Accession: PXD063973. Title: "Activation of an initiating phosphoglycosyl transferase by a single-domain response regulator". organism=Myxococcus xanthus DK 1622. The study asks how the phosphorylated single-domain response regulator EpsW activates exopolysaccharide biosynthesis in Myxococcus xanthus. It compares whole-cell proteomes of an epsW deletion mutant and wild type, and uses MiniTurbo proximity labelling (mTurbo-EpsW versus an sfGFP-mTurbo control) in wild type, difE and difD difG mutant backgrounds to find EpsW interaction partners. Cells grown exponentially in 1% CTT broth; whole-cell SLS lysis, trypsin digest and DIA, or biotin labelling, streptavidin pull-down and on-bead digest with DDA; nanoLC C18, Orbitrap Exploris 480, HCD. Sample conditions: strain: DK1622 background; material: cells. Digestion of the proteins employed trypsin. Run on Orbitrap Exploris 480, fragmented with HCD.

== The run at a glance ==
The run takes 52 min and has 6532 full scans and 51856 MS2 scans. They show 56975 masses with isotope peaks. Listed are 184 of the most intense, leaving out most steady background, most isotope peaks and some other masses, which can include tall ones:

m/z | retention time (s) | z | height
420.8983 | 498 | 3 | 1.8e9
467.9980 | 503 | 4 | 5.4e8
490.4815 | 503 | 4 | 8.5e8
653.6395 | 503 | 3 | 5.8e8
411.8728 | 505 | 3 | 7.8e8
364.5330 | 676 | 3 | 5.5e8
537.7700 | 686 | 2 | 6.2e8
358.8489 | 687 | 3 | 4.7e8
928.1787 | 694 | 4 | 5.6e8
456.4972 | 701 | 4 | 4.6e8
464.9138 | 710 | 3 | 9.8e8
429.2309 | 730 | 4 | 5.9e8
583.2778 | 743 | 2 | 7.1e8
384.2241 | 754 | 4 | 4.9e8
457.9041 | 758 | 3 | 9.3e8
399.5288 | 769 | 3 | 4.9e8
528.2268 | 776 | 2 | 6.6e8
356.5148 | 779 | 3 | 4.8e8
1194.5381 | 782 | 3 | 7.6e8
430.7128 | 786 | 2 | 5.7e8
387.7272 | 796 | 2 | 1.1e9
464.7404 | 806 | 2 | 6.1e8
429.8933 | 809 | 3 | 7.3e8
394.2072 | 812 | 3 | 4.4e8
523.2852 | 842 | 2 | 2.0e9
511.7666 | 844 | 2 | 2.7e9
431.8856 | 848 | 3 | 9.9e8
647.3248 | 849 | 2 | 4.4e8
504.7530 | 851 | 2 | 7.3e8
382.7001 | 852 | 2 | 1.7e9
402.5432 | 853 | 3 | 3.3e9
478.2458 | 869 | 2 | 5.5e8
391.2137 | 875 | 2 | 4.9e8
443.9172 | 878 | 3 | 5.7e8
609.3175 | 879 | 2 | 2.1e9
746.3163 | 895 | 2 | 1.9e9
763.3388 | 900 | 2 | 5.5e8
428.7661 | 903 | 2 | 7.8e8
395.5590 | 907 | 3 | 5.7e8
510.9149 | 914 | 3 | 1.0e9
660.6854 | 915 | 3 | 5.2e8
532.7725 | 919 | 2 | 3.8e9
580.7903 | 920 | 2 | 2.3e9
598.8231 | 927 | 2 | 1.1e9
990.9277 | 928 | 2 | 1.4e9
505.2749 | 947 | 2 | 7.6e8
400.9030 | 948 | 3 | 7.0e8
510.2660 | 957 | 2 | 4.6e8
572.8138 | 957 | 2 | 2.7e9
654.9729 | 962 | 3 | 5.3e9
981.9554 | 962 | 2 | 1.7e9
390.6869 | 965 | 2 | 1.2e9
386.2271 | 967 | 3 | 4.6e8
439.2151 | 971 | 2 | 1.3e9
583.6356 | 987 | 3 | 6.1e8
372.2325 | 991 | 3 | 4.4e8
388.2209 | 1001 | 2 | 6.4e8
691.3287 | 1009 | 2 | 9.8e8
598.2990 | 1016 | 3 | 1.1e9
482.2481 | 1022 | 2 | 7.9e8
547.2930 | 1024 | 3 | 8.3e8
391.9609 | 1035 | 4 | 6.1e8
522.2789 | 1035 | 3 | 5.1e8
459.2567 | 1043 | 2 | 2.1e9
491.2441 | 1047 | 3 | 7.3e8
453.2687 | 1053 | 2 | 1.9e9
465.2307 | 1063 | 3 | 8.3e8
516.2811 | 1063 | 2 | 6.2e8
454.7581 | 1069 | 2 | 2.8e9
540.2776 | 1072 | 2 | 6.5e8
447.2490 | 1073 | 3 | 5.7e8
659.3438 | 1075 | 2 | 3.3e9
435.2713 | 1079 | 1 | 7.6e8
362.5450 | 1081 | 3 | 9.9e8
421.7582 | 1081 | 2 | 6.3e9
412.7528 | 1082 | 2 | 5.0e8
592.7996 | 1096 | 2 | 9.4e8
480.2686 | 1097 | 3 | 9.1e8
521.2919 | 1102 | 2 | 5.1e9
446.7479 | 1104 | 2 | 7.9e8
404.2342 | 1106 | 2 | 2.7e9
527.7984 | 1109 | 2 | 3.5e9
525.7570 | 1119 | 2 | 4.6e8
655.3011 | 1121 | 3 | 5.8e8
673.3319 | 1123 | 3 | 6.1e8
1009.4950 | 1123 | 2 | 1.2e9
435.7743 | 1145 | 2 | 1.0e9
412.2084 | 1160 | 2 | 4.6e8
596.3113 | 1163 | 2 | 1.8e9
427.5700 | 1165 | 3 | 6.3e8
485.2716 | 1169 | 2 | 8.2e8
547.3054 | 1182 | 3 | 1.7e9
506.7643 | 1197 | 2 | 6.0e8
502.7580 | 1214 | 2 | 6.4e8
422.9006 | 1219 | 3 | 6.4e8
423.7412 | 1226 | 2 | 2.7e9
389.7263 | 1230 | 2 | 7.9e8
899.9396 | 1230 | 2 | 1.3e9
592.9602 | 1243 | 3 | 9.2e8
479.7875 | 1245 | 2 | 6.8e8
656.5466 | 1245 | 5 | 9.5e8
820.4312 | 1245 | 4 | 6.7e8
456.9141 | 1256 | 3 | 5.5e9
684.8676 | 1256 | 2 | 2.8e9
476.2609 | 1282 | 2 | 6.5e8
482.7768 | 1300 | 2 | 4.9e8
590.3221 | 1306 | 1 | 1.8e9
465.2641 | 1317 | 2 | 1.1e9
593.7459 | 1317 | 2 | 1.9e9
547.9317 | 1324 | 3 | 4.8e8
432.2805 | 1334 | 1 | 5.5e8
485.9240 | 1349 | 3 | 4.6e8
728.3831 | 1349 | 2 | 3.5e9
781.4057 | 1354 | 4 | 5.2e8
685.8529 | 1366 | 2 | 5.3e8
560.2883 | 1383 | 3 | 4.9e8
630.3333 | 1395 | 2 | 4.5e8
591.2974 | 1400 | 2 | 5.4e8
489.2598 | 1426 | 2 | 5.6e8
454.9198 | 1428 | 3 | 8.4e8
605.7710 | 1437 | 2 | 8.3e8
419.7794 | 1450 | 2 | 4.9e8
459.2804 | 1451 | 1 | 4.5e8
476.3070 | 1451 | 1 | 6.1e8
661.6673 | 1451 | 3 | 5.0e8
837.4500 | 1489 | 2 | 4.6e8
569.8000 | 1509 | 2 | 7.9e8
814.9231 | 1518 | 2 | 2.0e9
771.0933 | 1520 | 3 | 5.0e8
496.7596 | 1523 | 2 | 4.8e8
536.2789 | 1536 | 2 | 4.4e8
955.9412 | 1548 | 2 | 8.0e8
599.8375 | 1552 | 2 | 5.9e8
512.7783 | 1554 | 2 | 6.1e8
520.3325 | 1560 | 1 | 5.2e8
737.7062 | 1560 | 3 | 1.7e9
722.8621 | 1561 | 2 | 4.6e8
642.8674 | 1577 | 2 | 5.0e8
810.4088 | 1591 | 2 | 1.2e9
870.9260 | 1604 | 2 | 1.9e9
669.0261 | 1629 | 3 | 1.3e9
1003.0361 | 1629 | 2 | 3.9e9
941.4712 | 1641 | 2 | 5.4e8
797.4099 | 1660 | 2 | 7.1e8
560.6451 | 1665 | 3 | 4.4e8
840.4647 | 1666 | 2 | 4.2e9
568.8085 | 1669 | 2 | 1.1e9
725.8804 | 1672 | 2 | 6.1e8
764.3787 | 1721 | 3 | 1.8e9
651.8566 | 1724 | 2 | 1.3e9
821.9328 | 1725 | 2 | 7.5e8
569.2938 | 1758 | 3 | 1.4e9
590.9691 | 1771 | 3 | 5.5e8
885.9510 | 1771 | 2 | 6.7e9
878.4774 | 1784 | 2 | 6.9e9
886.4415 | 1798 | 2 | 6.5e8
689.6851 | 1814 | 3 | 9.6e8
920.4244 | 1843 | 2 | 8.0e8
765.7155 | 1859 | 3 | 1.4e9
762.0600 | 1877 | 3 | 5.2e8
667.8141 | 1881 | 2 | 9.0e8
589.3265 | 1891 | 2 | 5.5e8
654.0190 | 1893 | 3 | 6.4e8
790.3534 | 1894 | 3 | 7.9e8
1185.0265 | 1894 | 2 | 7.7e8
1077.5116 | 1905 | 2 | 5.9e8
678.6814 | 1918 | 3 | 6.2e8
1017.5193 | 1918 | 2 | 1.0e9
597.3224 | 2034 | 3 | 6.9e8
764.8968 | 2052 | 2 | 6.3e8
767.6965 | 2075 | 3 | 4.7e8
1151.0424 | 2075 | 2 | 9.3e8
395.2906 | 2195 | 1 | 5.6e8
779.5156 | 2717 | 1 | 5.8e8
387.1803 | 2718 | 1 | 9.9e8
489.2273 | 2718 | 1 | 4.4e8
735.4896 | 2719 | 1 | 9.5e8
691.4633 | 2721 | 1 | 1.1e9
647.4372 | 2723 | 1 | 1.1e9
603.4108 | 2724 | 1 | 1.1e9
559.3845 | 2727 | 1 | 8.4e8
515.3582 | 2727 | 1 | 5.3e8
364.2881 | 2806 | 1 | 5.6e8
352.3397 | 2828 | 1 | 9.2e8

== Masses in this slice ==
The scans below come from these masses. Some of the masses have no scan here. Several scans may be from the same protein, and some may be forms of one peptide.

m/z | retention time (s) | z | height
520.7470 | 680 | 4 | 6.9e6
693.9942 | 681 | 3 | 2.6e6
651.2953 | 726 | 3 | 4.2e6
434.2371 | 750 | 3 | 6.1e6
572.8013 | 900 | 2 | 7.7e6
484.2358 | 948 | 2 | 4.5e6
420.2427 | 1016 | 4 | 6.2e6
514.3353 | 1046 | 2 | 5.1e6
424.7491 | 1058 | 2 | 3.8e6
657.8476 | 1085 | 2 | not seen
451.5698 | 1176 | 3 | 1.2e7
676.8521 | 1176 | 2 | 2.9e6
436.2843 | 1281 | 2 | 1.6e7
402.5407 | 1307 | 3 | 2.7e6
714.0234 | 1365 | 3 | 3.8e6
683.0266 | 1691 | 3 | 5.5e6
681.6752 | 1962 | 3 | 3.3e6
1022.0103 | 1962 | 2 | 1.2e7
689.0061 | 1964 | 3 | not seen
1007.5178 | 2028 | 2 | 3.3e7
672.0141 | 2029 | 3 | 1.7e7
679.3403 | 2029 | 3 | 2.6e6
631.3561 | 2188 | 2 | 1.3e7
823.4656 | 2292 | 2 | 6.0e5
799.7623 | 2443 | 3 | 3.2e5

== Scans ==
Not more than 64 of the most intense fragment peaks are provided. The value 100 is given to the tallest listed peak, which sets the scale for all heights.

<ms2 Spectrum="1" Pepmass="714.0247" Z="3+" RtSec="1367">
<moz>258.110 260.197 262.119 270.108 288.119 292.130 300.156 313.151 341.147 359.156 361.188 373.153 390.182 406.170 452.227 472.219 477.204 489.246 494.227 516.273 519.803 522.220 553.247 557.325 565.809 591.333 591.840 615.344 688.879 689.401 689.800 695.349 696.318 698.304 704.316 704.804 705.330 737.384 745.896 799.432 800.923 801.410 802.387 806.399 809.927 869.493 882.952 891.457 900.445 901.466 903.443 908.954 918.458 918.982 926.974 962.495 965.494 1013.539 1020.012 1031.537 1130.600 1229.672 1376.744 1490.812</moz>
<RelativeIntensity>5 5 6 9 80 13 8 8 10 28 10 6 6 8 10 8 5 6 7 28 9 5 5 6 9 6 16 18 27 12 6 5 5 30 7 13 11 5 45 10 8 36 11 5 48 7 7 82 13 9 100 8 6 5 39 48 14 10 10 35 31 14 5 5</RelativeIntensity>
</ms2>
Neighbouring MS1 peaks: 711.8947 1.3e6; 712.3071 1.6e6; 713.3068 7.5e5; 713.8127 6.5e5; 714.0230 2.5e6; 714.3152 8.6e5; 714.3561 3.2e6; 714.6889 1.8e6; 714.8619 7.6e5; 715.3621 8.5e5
Assigned peaks:
806.399 → y7
903.443 → y8
452.227 → y8++
1031.537 → y9
516.273 → y9++
1130.600 → y10
565.809 → y10++
1229.672 → y11
615.344 → y11++
1376.744 → y12
688.879 → y12++
745.896 → y13++
809.927 → y14++
891.457 → y15++
926.974 → y16++
962.495 → y17++
1020.012 → y18++
288.119 → b3
359.156 → b4
522.220 → b5
737.384 → y13-NH3++
801.410 → y14-NH3++
882.952 → y15-NH3++
918.458 → y16-NH3++
270.108 → b3-H2O
341.147 → b4-H2O
494.227 → a5
258.110 → internal DAA
262.119 → internal NF
292.130 → internal YQ
361.188 → internal NFV
406.170 → internal YQN
489.246 → internal QNFV
Suggested sequence: TDAAYQNFVVKPNAQNFGR
Match confidence: 99%

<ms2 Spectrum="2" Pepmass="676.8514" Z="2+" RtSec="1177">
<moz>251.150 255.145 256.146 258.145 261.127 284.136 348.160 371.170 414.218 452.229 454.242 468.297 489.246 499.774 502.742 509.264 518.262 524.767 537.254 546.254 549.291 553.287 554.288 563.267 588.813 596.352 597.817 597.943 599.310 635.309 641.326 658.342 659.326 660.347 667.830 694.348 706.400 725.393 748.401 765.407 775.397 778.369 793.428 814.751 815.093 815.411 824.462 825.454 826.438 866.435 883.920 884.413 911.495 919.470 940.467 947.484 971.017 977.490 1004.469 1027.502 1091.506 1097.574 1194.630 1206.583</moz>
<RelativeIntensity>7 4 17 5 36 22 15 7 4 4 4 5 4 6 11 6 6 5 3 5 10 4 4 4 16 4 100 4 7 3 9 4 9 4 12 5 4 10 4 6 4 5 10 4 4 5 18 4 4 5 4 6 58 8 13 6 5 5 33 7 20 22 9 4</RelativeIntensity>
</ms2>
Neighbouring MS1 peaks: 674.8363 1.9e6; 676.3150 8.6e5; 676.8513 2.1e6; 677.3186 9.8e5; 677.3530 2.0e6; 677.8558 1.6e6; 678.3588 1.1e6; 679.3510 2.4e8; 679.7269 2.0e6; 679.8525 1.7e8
Assigned peaks:
468.297 → y4
596.352 → y5
725.393 → y6
824.462 → y7
911.495 → y8
1097.574 → y9
549.291 → y9++
1194.630 → y10
597.817 → y10++
1206.583 → b11
588.813 → y10-H2O++
251.150 → internal HL
371.170 → internal SPW
Suggested sequence: ASPWSVEQHLAK
Match confidence: 99%

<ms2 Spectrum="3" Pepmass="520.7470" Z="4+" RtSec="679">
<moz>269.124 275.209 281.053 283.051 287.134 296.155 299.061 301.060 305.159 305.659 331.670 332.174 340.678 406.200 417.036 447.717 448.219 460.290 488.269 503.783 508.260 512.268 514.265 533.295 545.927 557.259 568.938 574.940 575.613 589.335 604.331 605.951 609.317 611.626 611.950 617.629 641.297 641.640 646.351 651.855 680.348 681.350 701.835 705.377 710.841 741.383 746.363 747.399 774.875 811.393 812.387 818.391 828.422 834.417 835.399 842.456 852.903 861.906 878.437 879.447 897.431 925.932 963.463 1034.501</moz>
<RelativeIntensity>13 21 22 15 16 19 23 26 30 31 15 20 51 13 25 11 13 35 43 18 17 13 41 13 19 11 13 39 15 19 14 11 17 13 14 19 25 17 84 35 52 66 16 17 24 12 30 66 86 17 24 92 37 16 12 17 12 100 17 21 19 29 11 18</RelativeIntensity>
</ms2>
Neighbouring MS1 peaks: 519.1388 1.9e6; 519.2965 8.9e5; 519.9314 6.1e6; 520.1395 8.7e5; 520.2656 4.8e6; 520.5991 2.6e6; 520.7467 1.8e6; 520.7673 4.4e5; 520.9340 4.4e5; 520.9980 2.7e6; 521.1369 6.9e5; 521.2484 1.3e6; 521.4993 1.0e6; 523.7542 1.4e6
Assigned peaks:
275.209 → y2
533.295 → y4
604.331 → y5
705.377 → y6
834.417 → y7
963.463 → y8
1034.501 → y9
710.841 → y12++
746.363 → y13++
774.875 → y14++
818.391 → y15++
545.927 → y15+++
861.906 → y16++
574.940 → y16+++
897.431 → y17++
925.932 → y18++
617.629 → y18+++
641.297 → y19+++
287.134 → b4
701.835 → y12-H2O++
852.903 → y16-H2O++
269.124 → b4-H2O
Suggested sequence: SAAGASSGAEEKAEETAEEKK
Match confidence: 99%
Another precursor seems to contribute: VRHDTAMTGEATLR (3+), giving y4 460.290, b4 508.260, y5 589.335, y6 646.351, b6 680.348, y7 747.399, b7 811.393, y8 878.437

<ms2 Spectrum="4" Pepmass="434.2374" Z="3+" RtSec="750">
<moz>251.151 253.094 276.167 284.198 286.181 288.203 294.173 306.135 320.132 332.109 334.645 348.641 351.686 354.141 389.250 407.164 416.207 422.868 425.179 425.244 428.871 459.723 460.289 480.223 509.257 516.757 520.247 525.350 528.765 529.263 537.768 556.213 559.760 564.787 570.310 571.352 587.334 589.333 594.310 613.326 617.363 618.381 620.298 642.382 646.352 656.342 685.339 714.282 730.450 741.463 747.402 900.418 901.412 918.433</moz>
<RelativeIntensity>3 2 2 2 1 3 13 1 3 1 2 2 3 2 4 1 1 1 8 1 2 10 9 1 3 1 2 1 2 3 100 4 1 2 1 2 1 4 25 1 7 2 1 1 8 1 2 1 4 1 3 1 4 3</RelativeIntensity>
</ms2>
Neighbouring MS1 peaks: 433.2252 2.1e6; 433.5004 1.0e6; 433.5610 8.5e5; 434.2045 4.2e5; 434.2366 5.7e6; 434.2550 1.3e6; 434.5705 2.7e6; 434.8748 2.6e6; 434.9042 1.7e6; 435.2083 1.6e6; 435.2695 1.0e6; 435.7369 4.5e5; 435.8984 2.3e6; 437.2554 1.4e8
Assigned peaks:
587.334 → y5
294.173 → y5++
351.686 → y6++
416.207 → y7++
918.433 → y8
459.723 → y8++
509.257 → y9++
537.768 → y10++
594.310 → y11++
284.198 → b3
570.310 → y5-NH3
685.339 → y6-NH3
901.412 → y8-NH3
528.765 → y10-H2O++
332.109 → internal SED
529.263 → y10-H2O++ isotope
Suggested sequence: IIGVSEDAQGRR
Match confidence: 99%
Another precursor seems to contribute: HDTAMTGEATLR (3+), giving b2 253.094, y2 288.203, b3 354.141, y3 389.250, b4 425.179, y4 460.289, y5 589.333, y6 646.352, y7 747.402

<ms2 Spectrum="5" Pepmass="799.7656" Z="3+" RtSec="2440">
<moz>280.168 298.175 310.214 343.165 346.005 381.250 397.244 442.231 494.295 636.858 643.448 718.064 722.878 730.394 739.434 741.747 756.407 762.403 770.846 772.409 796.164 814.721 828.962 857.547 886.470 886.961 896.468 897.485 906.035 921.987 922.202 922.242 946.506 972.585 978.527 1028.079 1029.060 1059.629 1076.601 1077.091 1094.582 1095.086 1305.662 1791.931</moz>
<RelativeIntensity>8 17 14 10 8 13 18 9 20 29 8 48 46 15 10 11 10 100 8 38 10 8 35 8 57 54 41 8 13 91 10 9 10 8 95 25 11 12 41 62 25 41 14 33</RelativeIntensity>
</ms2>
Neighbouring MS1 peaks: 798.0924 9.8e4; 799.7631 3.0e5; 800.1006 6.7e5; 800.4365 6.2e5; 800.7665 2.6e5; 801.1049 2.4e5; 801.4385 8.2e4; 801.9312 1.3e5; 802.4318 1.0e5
Assigned peaks:
494.295 → y9++
636.858 → y12++
722.878 → y14++
772.409 → y15++
828.962 → y16++
886.470 → y17++
921.987 → y18++
978.527 → y19++
1028.079 → y20++
1076.601 → y21++
718.064 → y21+++
741.747 → y22+++
343.165 → b4
442.231 → b5
310.214 → internal PVL
381.250 → internal APVL
Suggested sequence: SSAPVLADLVGDGVESAVSQALRR
Match confidence: 90%

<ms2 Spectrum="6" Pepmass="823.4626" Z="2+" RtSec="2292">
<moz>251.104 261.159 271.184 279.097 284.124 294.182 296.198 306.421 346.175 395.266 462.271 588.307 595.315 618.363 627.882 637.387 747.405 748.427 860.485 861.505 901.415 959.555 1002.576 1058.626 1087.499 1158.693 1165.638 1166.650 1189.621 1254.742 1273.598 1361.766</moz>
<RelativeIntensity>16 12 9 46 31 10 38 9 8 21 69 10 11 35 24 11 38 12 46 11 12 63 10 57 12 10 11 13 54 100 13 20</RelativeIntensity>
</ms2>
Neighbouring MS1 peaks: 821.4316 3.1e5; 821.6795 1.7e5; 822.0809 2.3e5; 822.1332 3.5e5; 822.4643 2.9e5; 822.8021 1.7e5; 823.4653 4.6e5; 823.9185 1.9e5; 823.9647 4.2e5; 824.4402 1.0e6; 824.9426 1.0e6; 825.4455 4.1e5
Assigned peaks:
294.182 → y2
462.271 → y4
618.363 → y6
747.405 → y7
860.485 → y8
959.555 → y9
1058.626 → y10
1254.742 → y12
627.882 → y12++
279.097 → b2
588.307 → b5
1166.650 → b11-H2O
251.104 → a2
296.198 → internal PVV
395.266 → internal PVVV
Suggested sequence: YDIPVVVIEGVPAFK
Match confidence: 99%

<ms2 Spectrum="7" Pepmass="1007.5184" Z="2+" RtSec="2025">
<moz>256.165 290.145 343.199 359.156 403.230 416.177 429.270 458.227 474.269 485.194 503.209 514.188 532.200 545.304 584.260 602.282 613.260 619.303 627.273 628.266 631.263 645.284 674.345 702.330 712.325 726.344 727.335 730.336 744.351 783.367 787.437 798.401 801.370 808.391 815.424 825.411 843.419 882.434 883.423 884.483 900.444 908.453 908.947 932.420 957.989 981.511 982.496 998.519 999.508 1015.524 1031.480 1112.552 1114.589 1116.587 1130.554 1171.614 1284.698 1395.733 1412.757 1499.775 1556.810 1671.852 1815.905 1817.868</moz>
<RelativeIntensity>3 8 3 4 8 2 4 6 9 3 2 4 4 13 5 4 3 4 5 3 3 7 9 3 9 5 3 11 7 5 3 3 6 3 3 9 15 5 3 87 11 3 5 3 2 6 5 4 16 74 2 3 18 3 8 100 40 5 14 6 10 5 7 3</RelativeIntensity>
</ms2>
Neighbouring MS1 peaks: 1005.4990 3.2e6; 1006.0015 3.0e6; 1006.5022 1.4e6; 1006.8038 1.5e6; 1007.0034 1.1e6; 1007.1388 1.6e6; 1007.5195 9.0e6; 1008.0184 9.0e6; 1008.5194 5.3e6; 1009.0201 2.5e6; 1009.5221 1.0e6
Assigned peaks:
290.145 → y2
403.230 → y3
474.269 → y4
545.304 → y5
674.345 → y6
787.437 → y7
884.483 → y8
1015.524 → y9
1114.589 → y10
1171.614 → y11
1284.698 → y12
1412.757 → y13
1499.775 → y14
1556.810 → y15
1671.852 → y16
1815.905 → y18
908.453 → y18++
957.989 → y19++
256.165 → b3
343.199 → b4
458.227 → b5
602.282 → b7
730.336 → b8
843.419 → b9
900.444 → b10
999.508 → b11
1130.554 → b12
1395.733 → y13-NH3
584.260 → b7-H2O
712.325 → b8-H2O
825.411 → b9-H2O
882.434 → b10-H2O
883.423 → b10-NH3
981.511 → b11-H2O
982.496 → b11-NH3
1112.552 → b12-H2O
815.424 → a9
998.519 → precursor-H2O++
359.156 → internal VGSD
908.947 → y18++ isotope
Suggested sequence: VVGSDGSQLGVMPLEAALDR
Match confidence: 99%

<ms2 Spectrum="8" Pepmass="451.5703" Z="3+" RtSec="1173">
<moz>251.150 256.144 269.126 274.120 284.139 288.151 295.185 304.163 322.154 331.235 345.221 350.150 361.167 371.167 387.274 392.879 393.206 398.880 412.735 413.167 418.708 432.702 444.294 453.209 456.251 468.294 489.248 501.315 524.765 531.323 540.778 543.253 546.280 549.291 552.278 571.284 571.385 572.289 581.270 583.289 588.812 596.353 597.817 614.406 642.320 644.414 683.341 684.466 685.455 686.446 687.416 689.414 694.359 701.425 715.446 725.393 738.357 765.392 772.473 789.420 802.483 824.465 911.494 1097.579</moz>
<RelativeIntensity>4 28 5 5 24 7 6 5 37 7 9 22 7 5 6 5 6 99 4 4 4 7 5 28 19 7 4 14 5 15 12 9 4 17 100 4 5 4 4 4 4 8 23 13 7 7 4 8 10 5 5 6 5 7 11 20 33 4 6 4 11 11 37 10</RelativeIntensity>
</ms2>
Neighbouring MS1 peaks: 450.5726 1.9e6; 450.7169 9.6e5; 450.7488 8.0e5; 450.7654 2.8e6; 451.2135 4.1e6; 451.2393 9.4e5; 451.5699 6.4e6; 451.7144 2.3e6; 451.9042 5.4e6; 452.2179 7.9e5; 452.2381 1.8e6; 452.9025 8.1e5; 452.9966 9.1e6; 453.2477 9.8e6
Same neutral mass as scan 2, at another charge and at about the same time. Recurring here: that scan's y4, y5, y6, y7, y8, y9, y9++ and y10++.
Assigned peaks:
331.235 → y3
468.294 → y4
596.353 → y5
725.393 → y6
824.465 → y7
412.735 → y7++
911.494 → y8
456.251 → y8++
1097.579 → y9
549.291 → y9++
597.817 → y10++
398.880 → y10+++
540.778 → y9-NH3++
588.812 → y10-H2O++
Suggested sequence: ASPWSVEQHLAK
Match confidence: 99%

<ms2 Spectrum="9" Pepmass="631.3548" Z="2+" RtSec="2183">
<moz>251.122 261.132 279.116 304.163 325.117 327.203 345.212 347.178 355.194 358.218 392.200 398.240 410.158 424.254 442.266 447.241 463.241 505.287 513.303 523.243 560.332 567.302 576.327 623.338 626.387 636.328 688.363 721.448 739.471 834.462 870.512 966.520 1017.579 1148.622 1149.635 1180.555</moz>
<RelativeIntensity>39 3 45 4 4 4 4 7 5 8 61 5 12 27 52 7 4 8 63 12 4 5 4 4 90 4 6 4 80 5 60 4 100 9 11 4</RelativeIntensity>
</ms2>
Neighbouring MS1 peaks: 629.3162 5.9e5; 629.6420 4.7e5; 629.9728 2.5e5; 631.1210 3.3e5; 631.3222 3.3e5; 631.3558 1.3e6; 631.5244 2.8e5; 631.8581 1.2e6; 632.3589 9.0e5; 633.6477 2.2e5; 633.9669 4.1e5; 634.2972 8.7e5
Assigned peaks:
345.212 → y3
442.266 → y4
513.303 → y5
626.387 → y6
739.471 → y7
870.512 → y8
1017.579 → y9
1148.622 → y10
392.200 → b3
523.243 → b4
636.328 → b5
327.203 → y3-H2O
424.254 → y4-H2O
251.122 → internal MF-CO
279.116 → internal MF
358.218 → internal MIL
410.158 → internal MFM
505.287 → internal FMIL
1149.635 → y10 isotope
Suggested sequence: LMFMILAPTPK
Match confidence: 99%

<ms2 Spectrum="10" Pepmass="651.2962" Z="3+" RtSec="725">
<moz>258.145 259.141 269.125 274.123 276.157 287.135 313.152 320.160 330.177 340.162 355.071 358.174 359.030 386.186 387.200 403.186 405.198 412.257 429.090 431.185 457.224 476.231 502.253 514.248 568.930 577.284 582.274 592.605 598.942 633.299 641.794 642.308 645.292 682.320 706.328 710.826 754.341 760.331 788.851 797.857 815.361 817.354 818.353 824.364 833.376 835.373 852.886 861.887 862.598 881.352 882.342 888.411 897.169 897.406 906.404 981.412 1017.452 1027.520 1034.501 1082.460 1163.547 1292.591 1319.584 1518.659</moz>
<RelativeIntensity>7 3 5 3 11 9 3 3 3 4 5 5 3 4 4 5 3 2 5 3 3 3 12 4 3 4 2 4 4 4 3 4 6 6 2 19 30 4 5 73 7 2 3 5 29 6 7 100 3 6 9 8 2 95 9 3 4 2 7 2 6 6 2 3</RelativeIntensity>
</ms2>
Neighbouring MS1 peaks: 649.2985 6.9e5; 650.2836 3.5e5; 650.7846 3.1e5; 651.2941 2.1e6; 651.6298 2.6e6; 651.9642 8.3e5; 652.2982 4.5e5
Against scan 3, this peptide measures about 128.09 Da lighter. Recurring here: that scan's b4. Shifted by that mass: that scan's y4 to 405.198 (y3 here), y5 to 476.231 (y4 here), y6 to 577.284 (y5 here), y7 to 706.328 (y6 here), y8 to 835.373 (y7 here).
Assigned peaks:
276.157 → y2
405.198 → y3
476.231 → y4
577.284 → y5
706.328 → y6
835.373 → y7
906.404 → y8
1034.501 → y9
1163.547 → y10
582.274 → y10++
1292.591 → y11
682.320 → y12++
710.826 → y13++
754.341 → y14++
797.857 → y15++
833.376 → y16++
861.887 → y17++
897.406 → y18++
287.135 → b4
358.174 → b5
258.145 → y2-H2O
817.354 → y7-H2O
818.353 → y7-NH3
788.851 → y15-H2O++
824.364 → y16-H2O++
852.886 → y17-H2O++
269.125 → b4-H2O
340.162 → b5-H2O
259.141 → a4
330.177 → a5
645.292 → precursor-H2O+++
Suggested sequence: SAAGASSGAEEKAEETAEEK
Match confidence: 99%

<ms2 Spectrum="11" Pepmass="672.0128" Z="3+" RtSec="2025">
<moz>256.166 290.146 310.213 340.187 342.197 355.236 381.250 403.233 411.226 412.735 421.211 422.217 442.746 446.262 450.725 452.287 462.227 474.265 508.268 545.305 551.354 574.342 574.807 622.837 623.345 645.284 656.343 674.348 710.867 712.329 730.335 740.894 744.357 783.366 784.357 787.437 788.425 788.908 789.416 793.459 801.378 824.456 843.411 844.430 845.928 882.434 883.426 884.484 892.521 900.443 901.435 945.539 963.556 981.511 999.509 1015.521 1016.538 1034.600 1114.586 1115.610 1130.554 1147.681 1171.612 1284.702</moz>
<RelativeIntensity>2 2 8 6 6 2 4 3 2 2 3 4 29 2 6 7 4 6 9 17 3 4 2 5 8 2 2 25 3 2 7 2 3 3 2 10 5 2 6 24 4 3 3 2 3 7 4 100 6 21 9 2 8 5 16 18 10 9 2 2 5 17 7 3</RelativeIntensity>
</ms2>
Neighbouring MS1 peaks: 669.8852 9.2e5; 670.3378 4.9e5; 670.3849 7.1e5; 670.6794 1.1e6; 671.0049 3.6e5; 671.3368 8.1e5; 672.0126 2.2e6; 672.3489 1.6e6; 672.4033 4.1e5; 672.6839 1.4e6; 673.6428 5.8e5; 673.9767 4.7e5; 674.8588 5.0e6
The same neutral mass as scan 7, at another charge and at about the same time. Recurring here: scan 7's y5, y6, y7, y8, y9, y10, y11 and y12.
Assigned peaks:
290.146 → y2
403.233 → y3
474.265 → y4
545.305 → y5
674.348 → y6
787.437 → y7
884.484 → y8
442.746 → y8++
1015.521 → y9
508.268 → y9++
1114.586 → y10
1171.612 → y11
1284.702 → y12
256.166 → b3
730.335 → b8
843.411 → b9
900.443 → b10
999.509 → b11
1130.554 → b12
656.343 → y6-H2O
712.329 → b8-H2O
882.434 → b10-H2O
883.426 → b10-NH3
981.511 → b11-H2O
340.187 → internal PLE
411.226 → internal PLEA
Suggested sequence: VVGSDGSQLGVMPLEAALDR
Match confidence: 99%

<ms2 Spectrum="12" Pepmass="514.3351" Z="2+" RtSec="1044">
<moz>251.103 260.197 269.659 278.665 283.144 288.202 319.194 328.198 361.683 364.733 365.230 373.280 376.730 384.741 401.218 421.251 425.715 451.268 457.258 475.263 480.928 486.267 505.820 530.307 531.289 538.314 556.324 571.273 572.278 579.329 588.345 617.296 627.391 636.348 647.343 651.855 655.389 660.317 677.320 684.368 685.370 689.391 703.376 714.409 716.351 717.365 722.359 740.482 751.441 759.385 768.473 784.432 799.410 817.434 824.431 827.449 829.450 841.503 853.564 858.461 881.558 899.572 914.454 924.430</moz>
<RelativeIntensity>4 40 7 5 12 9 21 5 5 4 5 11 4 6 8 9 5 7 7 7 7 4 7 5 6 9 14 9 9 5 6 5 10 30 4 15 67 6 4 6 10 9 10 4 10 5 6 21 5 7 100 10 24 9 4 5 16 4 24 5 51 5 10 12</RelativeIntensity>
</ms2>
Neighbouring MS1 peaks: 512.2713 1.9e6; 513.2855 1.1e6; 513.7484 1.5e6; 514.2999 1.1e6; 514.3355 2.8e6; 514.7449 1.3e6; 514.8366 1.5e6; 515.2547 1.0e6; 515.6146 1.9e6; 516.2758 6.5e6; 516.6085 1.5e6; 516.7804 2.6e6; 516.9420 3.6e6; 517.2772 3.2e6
Assigned peaks:
260.197 → y2
373.280 → y3
556.324 → b5
278.665 → b5++
655.389 → b6
328.198 → b6++
768.473 → b7
384.741 → b7++
881.558 → b8
538.314 → b5-H2O
269.659 → b5-H2O++
319.194 → b6-H2O++
751.441 → b7-NH3
627.391 → a6
740.482 → a7
853.564 → a8
505.820 → precursor-NH3++
Suggested sequence: RAQVTVLLK
Match confidence: 90%
Another precursor seems to contribute: NDYGQYLR (2+), giving y2 288.202, y3 451.268, y4 579.329, y5 636.348, y6 799.410

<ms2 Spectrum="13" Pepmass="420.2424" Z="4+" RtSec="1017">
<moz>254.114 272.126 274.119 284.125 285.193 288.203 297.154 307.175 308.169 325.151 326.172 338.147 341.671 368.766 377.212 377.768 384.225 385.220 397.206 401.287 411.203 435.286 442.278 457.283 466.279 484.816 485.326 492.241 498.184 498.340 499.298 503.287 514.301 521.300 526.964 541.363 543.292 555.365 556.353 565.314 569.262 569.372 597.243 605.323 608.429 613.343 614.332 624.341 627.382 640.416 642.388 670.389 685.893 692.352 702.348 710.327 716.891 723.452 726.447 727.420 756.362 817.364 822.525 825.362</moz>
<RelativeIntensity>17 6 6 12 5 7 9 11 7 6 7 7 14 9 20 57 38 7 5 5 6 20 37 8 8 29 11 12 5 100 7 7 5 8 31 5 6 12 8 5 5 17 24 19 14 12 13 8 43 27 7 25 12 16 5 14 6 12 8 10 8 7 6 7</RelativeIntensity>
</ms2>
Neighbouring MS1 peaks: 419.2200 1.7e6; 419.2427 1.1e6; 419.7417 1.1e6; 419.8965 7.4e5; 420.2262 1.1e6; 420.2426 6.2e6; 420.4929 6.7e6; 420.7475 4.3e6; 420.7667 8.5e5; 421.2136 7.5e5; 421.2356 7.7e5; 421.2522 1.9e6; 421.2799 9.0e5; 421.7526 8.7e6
Assigned peaks:
377.768 → y6++
435.286 → y7++
484.816 → y8++
541.363 → y9++
685.893 → y11++
503.287 → y12+++
526.964 → y13+++
308.169 → b3
597.243 → b5
710.327 → b6
338.147 → internal AHE
385.220 → internal DLR
Suggested sequence: VAHEC(+57.02)IVDLRPLKK
Match confidence: 99%

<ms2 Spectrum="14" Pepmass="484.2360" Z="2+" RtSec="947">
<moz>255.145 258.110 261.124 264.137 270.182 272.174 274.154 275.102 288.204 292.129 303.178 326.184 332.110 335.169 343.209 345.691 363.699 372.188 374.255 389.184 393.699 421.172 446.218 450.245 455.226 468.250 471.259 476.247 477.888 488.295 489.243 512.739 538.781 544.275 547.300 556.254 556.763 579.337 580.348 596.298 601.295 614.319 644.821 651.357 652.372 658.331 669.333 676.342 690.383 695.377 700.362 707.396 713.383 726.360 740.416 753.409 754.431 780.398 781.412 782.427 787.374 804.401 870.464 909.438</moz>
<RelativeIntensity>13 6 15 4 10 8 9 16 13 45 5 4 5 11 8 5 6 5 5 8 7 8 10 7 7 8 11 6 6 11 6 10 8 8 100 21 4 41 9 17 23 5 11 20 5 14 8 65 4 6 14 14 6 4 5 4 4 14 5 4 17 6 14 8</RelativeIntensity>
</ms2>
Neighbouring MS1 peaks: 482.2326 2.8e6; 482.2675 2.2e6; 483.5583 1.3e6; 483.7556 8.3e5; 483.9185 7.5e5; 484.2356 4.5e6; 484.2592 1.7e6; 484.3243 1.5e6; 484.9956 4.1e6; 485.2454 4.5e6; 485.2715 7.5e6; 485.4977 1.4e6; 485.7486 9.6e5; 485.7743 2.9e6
Assigned peaks:
303.178 → y3
450.245 → y4
547.300 → y5
274.154 → y5++
676.342 → y6
804.401 → y7
292.129 → b2
421.172 → b3
658.331 → y6-H2O
787.374 → y7-NH3
393.699 → y7-H2O++
275.102 → b2-NH3
264.137 → a2
Suggested sequence: YQEPFAGR
Match confidence: 99%
Another precursor seems to contribute: ELKDAGVLSDEEYNAKR (4+), giving y4 488.295, b6 614.319, y5 651.357, b7 713.383, y6 780.398, y7 909.438

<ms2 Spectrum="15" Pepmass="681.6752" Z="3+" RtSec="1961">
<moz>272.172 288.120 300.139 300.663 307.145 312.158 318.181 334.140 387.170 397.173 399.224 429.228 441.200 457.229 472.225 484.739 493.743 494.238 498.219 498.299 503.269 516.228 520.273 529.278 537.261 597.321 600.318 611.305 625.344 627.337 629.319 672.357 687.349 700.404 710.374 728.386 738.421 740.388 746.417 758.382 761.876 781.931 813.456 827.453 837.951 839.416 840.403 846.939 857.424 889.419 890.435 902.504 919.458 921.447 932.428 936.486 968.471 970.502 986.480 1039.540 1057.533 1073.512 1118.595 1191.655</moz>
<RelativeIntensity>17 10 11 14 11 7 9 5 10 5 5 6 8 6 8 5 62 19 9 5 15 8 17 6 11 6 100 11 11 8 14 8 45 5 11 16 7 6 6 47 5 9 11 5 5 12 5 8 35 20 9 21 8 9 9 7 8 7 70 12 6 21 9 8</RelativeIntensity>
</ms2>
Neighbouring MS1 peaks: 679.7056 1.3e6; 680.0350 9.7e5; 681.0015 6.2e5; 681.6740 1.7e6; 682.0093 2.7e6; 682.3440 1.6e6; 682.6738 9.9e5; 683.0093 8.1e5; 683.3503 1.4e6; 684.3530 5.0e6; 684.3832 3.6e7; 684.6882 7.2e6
Assigned peaks:
307.145 → y2
503.269 → y4
600.318 → y5
300.663 → y5++
687.349 → y6
758.382 → y7
889.419 → y8
986.480 → y9
493.743 → y9++
1073.512 → y10
537.261 → y10++
288.120 → b3
516.228 → b5
629.319 → b6
728.386 → b7
857.424 → b8
970.502 → b9
1057.533 → b10
740.388 → y7-H2O
968.471 → y9-H2O
484.739 → y9-H2O++
498.219 → b5-H2O
611.305 → b6-H2O
710.374 → b7-H2O
839.416 → b8-H2O
1039.540 → b10-H2O
300.139 → internal PMA
387.170 → internal SPMA
399.224 → internal GLDL
457.229 → internal DLVE
Suggested sequence: TEGLDLVEISPMASPPVC(+57.02)K
Match confidence: 99%

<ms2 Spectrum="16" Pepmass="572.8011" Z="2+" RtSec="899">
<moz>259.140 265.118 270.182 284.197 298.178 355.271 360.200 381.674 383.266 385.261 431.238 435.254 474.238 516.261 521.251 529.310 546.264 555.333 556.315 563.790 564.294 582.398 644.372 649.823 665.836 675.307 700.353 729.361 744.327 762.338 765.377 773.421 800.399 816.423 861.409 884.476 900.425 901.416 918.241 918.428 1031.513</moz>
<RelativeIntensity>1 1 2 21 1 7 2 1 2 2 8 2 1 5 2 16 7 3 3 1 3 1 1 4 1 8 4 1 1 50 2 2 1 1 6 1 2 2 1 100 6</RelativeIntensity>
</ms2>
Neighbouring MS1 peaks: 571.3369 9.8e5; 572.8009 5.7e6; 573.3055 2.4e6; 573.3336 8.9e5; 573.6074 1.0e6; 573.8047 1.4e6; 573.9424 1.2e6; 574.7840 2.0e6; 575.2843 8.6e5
Relative to scan 4, the neutral mass is about 156.10 Da lighter. Recurring here: that scan's b3. Shifted by that mass, divided by the ion's charge: that scan's y5 to 431.238 (y4 here), y8 to 762.338 (y7 here), y8++ to 381.674 (y7++ here), y11++ to 516.261 (y10++ here).
Assigned peaks:
360.200 → y3
431.238 → y4
546.264 → y5
675.307 → y6
762.338 → y7
381.674 → y7++
861.409 → y8
918.428 → y9
1031.513 → y10
516.261 → y10++
284.197 → b3
383.266 → b4
744.327 → y7-H2O
900.425 → y9-H2O
355.271 → a4
564.294 → precursor-NH3++
270.182 → internal IGV
Suggested sequence: IIGVSEDAQGR
Match confidence: 99%

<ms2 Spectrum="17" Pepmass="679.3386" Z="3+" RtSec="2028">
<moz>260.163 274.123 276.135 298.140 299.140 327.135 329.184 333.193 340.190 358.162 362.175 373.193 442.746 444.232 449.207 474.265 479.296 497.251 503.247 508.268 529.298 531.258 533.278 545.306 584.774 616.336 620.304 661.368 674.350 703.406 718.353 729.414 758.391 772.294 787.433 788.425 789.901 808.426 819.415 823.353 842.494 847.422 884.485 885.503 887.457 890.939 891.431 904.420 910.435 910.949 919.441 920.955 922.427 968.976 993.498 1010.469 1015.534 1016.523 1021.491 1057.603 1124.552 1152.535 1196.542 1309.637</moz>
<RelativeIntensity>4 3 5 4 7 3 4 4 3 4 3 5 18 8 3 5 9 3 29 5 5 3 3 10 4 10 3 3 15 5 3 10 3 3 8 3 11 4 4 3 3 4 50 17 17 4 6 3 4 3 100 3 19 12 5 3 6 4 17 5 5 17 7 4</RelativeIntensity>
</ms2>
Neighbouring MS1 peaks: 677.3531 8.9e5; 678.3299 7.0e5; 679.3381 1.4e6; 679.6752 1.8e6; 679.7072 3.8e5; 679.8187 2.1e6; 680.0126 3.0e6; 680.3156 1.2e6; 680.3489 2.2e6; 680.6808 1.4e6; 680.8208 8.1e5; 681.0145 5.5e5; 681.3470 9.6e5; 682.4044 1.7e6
Against scan 7, the neutral mass is about 21.97 Da heavier. Recurring here: scan 7's y4, y5, y6, y7, y8 and y9. Moved by the same mass, divided by the ion's charge: scan 7's b10 to 922.427, b11 to 1021.491, b12 to 1152.535, y18++ to 919.441, y19++ to 968.976.
Assigned peaks:
474.265 → y4
545.306 → y5
674.350 → y6
787.433 → y7
884.485 → y8
442.746 → y8++
1015.534 → y9
508.268 → y9++
847.422 → y16++
890.939 → y17++
919.441 → y18++
968.976 → y19++
922.427 → b10
1021.491 → b11
1152.535 → b12
910.435 → y18-H2O++
904.420 → b10-H2O
993.498 → a11
329.184 → internal SQL
340.190 → internal PLE
Suggested sequence: VVGSDGSQLGVMPLEAALDR with a sodium ion in place of a proton (+21.982 Da); the site is not settled
Match confidence: 90%

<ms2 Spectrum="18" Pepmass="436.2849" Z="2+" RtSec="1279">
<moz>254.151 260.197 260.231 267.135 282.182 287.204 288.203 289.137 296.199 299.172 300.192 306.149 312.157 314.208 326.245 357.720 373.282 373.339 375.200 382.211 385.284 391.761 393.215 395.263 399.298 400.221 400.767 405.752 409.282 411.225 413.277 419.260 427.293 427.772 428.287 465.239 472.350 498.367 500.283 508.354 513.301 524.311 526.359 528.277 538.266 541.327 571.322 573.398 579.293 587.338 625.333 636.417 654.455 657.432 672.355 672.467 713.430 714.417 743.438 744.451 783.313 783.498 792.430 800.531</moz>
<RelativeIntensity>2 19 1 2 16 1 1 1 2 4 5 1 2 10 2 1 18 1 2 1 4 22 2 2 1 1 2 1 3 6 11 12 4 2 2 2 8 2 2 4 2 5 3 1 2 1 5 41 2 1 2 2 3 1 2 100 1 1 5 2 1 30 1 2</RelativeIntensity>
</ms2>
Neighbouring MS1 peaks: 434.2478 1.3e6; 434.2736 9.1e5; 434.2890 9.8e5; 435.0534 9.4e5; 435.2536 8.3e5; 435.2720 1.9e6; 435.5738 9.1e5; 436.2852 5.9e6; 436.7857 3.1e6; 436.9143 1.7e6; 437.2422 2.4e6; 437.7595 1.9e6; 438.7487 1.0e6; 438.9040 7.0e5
Against scan 12, this peptide measures about 156.10 Da lighter. Shared peaks include that scan's y2 and y3. Shifted by that mass: scan 12's b5 to 400.221 (b4 here).
Assigned peaks:
260.197 → y2
373.282 → y3
472.350 → y4
573.398 → y5
287.204 → y5++
672.467 → y6
800.531 → y7
400.767 → y7++
299.172 → b3
400.221 → b4
654.455 → y6-H2O
783.498 → y7-NH3
391.761 → y7-H2O++
382.211 → b4-H2O
427.772 → precursor-NH3++
282.182 → internal VTV-H2O
296.199 → internal TVL-H2O
300.192 → internal VTV
314.208 → internal TVL
326.245 → internal VLL
413.277 → internal VTVL
427.293 → internal TVLL
Suggested sequence: AQVTVLLK
Match confidence: 99%

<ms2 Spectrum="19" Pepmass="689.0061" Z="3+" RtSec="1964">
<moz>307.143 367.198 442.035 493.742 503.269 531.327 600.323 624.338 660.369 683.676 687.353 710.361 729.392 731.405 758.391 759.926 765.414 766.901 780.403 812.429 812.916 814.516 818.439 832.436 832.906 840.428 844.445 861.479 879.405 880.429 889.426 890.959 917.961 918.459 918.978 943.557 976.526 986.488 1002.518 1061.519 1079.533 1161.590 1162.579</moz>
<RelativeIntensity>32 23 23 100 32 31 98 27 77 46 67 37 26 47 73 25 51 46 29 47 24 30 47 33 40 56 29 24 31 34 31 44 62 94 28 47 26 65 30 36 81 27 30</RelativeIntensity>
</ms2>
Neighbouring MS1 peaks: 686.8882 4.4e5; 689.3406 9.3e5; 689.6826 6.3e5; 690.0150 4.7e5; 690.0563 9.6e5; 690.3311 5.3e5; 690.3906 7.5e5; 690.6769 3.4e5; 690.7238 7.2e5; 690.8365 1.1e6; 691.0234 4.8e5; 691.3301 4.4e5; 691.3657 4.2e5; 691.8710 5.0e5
Compared with scan 15, the neutral mass is about 21.99 Da heavier. Shared peaks include that scan's y2, y4, y5, y6, y7, y8, y9 and y9++. Moved by the same mass: that scan's b8 to 879.405, b10 to 1079.533.
Assigned peaks:
307.143 → y2
503.269 → y4
600.323 → y5
687.353 → y6
758.391 → y7
889.426 → y8
986.488 → y9
493.742 → y9++
832.906 → y15++
917.961 → y17++
879.405 → b8
1079.533 → b10
880.429 → y16-H2O++
1061.519 → b10-H2O
918.459 → y17++ isotope
Suggested sequence: TEGLDLVEISPMASPPVC(+57.02)K plus a sodium ion in place of a proton (+21.982 Da), site not determined
Match confidence: 90%

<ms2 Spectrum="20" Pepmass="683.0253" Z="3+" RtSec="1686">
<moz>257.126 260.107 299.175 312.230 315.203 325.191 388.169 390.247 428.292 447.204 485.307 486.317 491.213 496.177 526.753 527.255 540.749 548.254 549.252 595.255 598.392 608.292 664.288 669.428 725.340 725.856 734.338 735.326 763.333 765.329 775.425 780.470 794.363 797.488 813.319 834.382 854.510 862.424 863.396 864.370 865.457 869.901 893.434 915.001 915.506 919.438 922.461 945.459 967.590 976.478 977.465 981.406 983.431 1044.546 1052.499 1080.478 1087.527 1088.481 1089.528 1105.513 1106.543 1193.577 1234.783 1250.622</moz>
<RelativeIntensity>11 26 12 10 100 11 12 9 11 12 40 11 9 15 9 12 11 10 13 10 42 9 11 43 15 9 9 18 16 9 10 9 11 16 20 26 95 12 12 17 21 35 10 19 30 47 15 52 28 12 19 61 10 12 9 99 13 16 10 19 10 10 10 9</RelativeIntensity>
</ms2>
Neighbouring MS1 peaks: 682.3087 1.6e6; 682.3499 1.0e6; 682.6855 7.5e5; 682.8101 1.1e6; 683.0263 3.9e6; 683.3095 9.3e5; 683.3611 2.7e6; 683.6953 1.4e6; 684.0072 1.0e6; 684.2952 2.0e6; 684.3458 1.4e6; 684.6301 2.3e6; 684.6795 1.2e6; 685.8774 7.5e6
Assigned peaks:
315.203 → y3
428.292 → y4
485.307 → y5
598.392 → y6
669.428 → y7
797.488 → y8
854.510 → y9
967.590 → y10
865.457 → y18++
915.001 → y19++
813.319 → b8
981.406 → b10
491.213 → b10++
1080.478 → b11
540.749 → b11++
1193.577 → b12
725.340 → b15++
780.470 → y8-NH3
257.126 → internal GQA
915.506 → y19++ isotope
Suggested sequence: SMVDGAHDPAVIGQALGLPAK
Match confidence: 99%

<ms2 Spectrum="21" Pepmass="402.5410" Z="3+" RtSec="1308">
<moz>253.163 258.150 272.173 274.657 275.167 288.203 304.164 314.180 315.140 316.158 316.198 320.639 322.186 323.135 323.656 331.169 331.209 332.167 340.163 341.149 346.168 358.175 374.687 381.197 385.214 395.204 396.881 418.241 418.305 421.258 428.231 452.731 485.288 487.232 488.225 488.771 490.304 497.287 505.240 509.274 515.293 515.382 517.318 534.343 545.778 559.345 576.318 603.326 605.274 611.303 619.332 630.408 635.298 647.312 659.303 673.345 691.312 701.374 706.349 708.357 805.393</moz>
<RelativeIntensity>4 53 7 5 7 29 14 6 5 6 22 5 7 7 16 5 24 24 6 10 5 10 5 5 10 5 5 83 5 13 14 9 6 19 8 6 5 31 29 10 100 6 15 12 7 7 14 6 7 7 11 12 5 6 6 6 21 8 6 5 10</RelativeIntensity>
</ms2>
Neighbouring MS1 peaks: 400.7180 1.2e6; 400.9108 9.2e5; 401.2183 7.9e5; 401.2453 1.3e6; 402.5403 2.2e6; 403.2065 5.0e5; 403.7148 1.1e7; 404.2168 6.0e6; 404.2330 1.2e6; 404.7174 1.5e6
Assigned peaks:
331.209 → y3
418.241 → y4
515.293 → y5
258.150 → y5++
701.374 → y6
488.771 → y8++
358.175 → b3
505.240 → b4
314.180 → y3-NH3
497.287 → y5-H2O
340.163 → b3-H2O
341.149 → b3-NH3
487.232 → b4-H2O
Suggested sequence: DNKFWPSVGR
Match confidence: 99%

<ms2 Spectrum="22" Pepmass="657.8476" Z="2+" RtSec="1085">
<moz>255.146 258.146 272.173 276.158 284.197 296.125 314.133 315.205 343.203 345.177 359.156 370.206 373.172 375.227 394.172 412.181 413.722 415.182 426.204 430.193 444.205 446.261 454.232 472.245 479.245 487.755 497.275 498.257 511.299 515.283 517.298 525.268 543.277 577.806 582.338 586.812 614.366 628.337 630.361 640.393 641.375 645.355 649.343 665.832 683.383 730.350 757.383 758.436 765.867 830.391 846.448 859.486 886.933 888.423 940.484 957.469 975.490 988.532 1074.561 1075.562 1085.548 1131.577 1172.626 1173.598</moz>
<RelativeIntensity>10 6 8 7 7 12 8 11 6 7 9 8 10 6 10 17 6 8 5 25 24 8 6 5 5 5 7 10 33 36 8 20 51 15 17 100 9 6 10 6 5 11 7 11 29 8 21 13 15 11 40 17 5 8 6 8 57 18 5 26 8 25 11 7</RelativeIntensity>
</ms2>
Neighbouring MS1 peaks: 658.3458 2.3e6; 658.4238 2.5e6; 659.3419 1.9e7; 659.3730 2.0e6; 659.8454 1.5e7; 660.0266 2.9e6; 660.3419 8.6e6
Assigned peaks:
276.158 → y2
375.227 → y3
446.261 → y4
517.298 → y5
645.355 → y6
758.436 → y7
859.486 → y8
988.532 → y9
1075.562 → y10
1172.626 → y11
586.812 → y11++
940.484 → b10
258.146 → y2-H2O
628.337 → y6-NH3
577.806 → y11-H2O++
649.343 → precursor-NH3++
296.125 → internal PSE-H2O
314.133 → internal PSE
370.206 → internal QAAV
415.182 → internal PSET
Suggested sequence: AAPSETIQAAVEK
Match confidence: 99%

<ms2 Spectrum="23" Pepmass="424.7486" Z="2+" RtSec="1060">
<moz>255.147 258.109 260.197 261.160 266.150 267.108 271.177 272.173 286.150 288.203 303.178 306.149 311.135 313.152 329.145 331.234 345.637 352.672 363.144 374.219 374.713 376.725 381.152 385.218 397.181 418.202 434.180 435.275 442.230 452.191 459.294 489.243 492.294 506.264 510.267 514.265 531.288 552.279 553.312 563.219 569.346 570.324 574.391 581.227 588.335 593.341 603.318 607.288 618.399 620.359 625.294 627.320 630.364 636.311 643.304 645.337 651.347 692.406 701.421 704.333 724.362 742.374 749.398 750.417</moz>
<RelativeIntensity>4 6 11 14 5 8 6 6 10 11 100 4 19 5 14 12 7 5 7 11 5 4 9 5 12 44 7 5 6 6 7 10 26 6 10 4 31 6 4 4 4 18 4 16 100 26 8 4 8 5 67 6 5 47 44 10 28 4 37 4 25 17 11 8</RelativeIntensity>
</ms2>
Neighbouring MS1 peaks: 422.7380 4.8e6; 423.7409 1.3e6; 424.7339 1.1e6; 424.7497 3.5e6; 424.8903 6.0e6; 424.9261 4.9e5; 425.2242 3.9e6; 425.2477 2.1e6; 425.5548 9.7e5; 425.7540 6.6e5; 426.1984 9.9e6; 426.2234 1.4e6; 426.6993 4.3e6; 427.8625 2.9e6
Assigned peaks: no ion series assigned
Suggested sequence: no confident match

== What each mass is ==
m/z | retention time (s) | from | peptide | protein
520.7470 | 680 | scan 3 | SAAGASSGAEEKAEETAEEKK | infC
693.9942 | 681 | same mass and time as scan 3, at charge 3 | SAAGASSGAEEKAEETAEEKK | infC
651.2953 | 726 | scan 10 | SAAGASSGAEEKAEETAEEK | infC
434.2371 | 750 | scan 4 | IIGVSEDAQGRR | gcvP
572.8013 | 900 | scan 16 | IIGVSEDAQGR | gcvP
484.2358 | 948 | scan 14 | YQEPFAGR | gcvP
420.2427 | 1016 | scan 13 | VAHEC(+57.02)IVDLRPLKK | gcvP
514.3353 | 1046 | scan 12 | RAQVTVLLK | infC
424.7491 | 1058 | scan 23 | no label | -
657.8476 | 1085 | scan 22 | AAPSETIQAAVEK | Lipoprotein (Q1CWM1)
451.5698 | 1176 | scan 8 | ASPWSVEQHLAK | Lipoprotein (Q1CWM1)
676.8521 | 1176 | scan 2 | ASPWSVEQHLAK | Lipoprotein (Q1CWM1)
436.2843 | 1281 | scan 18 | AQVTVLLK | infC
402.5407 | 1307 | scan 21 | DNKFWPSVGR | gcvP
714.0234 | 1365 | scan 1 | TDAAYQNFVVKPNAQNFGR | Lipoprotein (Q1CWM1)
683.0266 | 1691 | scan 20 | SMVDGAHDPAVIGQALGLPAK | Lipoprotein (Q1CWM1) (or a close relative)
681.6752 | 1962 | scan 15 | TEGLDLVEISPMASPPVC(+57.02)K | infC
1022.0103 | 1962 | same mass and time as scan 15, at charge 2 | TEGLDLVEISPMASPPVC(+57.02)K | infC
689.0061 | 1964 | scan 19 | TEGLDLVEISPMASPPVC(+57.02)K + a sodium ion in place of a proton (+21.982 Da) (site open) | infC
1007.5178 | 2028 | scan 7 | VVGSDGSQLGVMPLEAALDR | infC
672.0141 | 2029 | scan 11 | VVGSDGSQLGVMPLEAALDR | infC
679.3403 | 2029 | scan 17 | VVGSDGSQLGVMPLEAALDR and a sodium ion in place of a proton (+21.982 Da), position not fixed by the fragments | infC
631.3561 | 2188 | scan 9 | LMFMILAPTPK | infC
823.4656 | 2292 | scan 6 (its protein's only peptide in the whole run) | YDIPVVVIEGVPAFK | Uncharacterized protein (Q1D7G0) (rests on one peptide)
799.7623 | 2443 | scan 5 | SSAPVLADLVGDGVESAVSQALRR | gcvP

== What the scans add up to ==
- Scans 1, 2, 8, 20 and 22: 4 peptides of Lipoprotein (MXAN_7089, Q1CWM1). These scans cover residues 51-62, 74-92 and 102-135 of its 206 residues. 1 of the peptides could also come from a close relative.
- Scans 3, 7, 9, 10, 11, 12, 15, 17, 18 and 19: 7 peptides of Translation initiation factor IF-3 (infC, Q1DES4). These scans cover residues 28-47, 50-68, 88-96, 170-180 and 210-230 of its 247 residues.
- Scans 4, 5, 13, 14, 16 and 21: 6 peptides of Glycine dehydrogenase (decarboxylating) (gcvP, Q1D7X2). These scans cover residues 7-14, 301-312, 449-472, 813-826 and 932-941 of its 971 residues.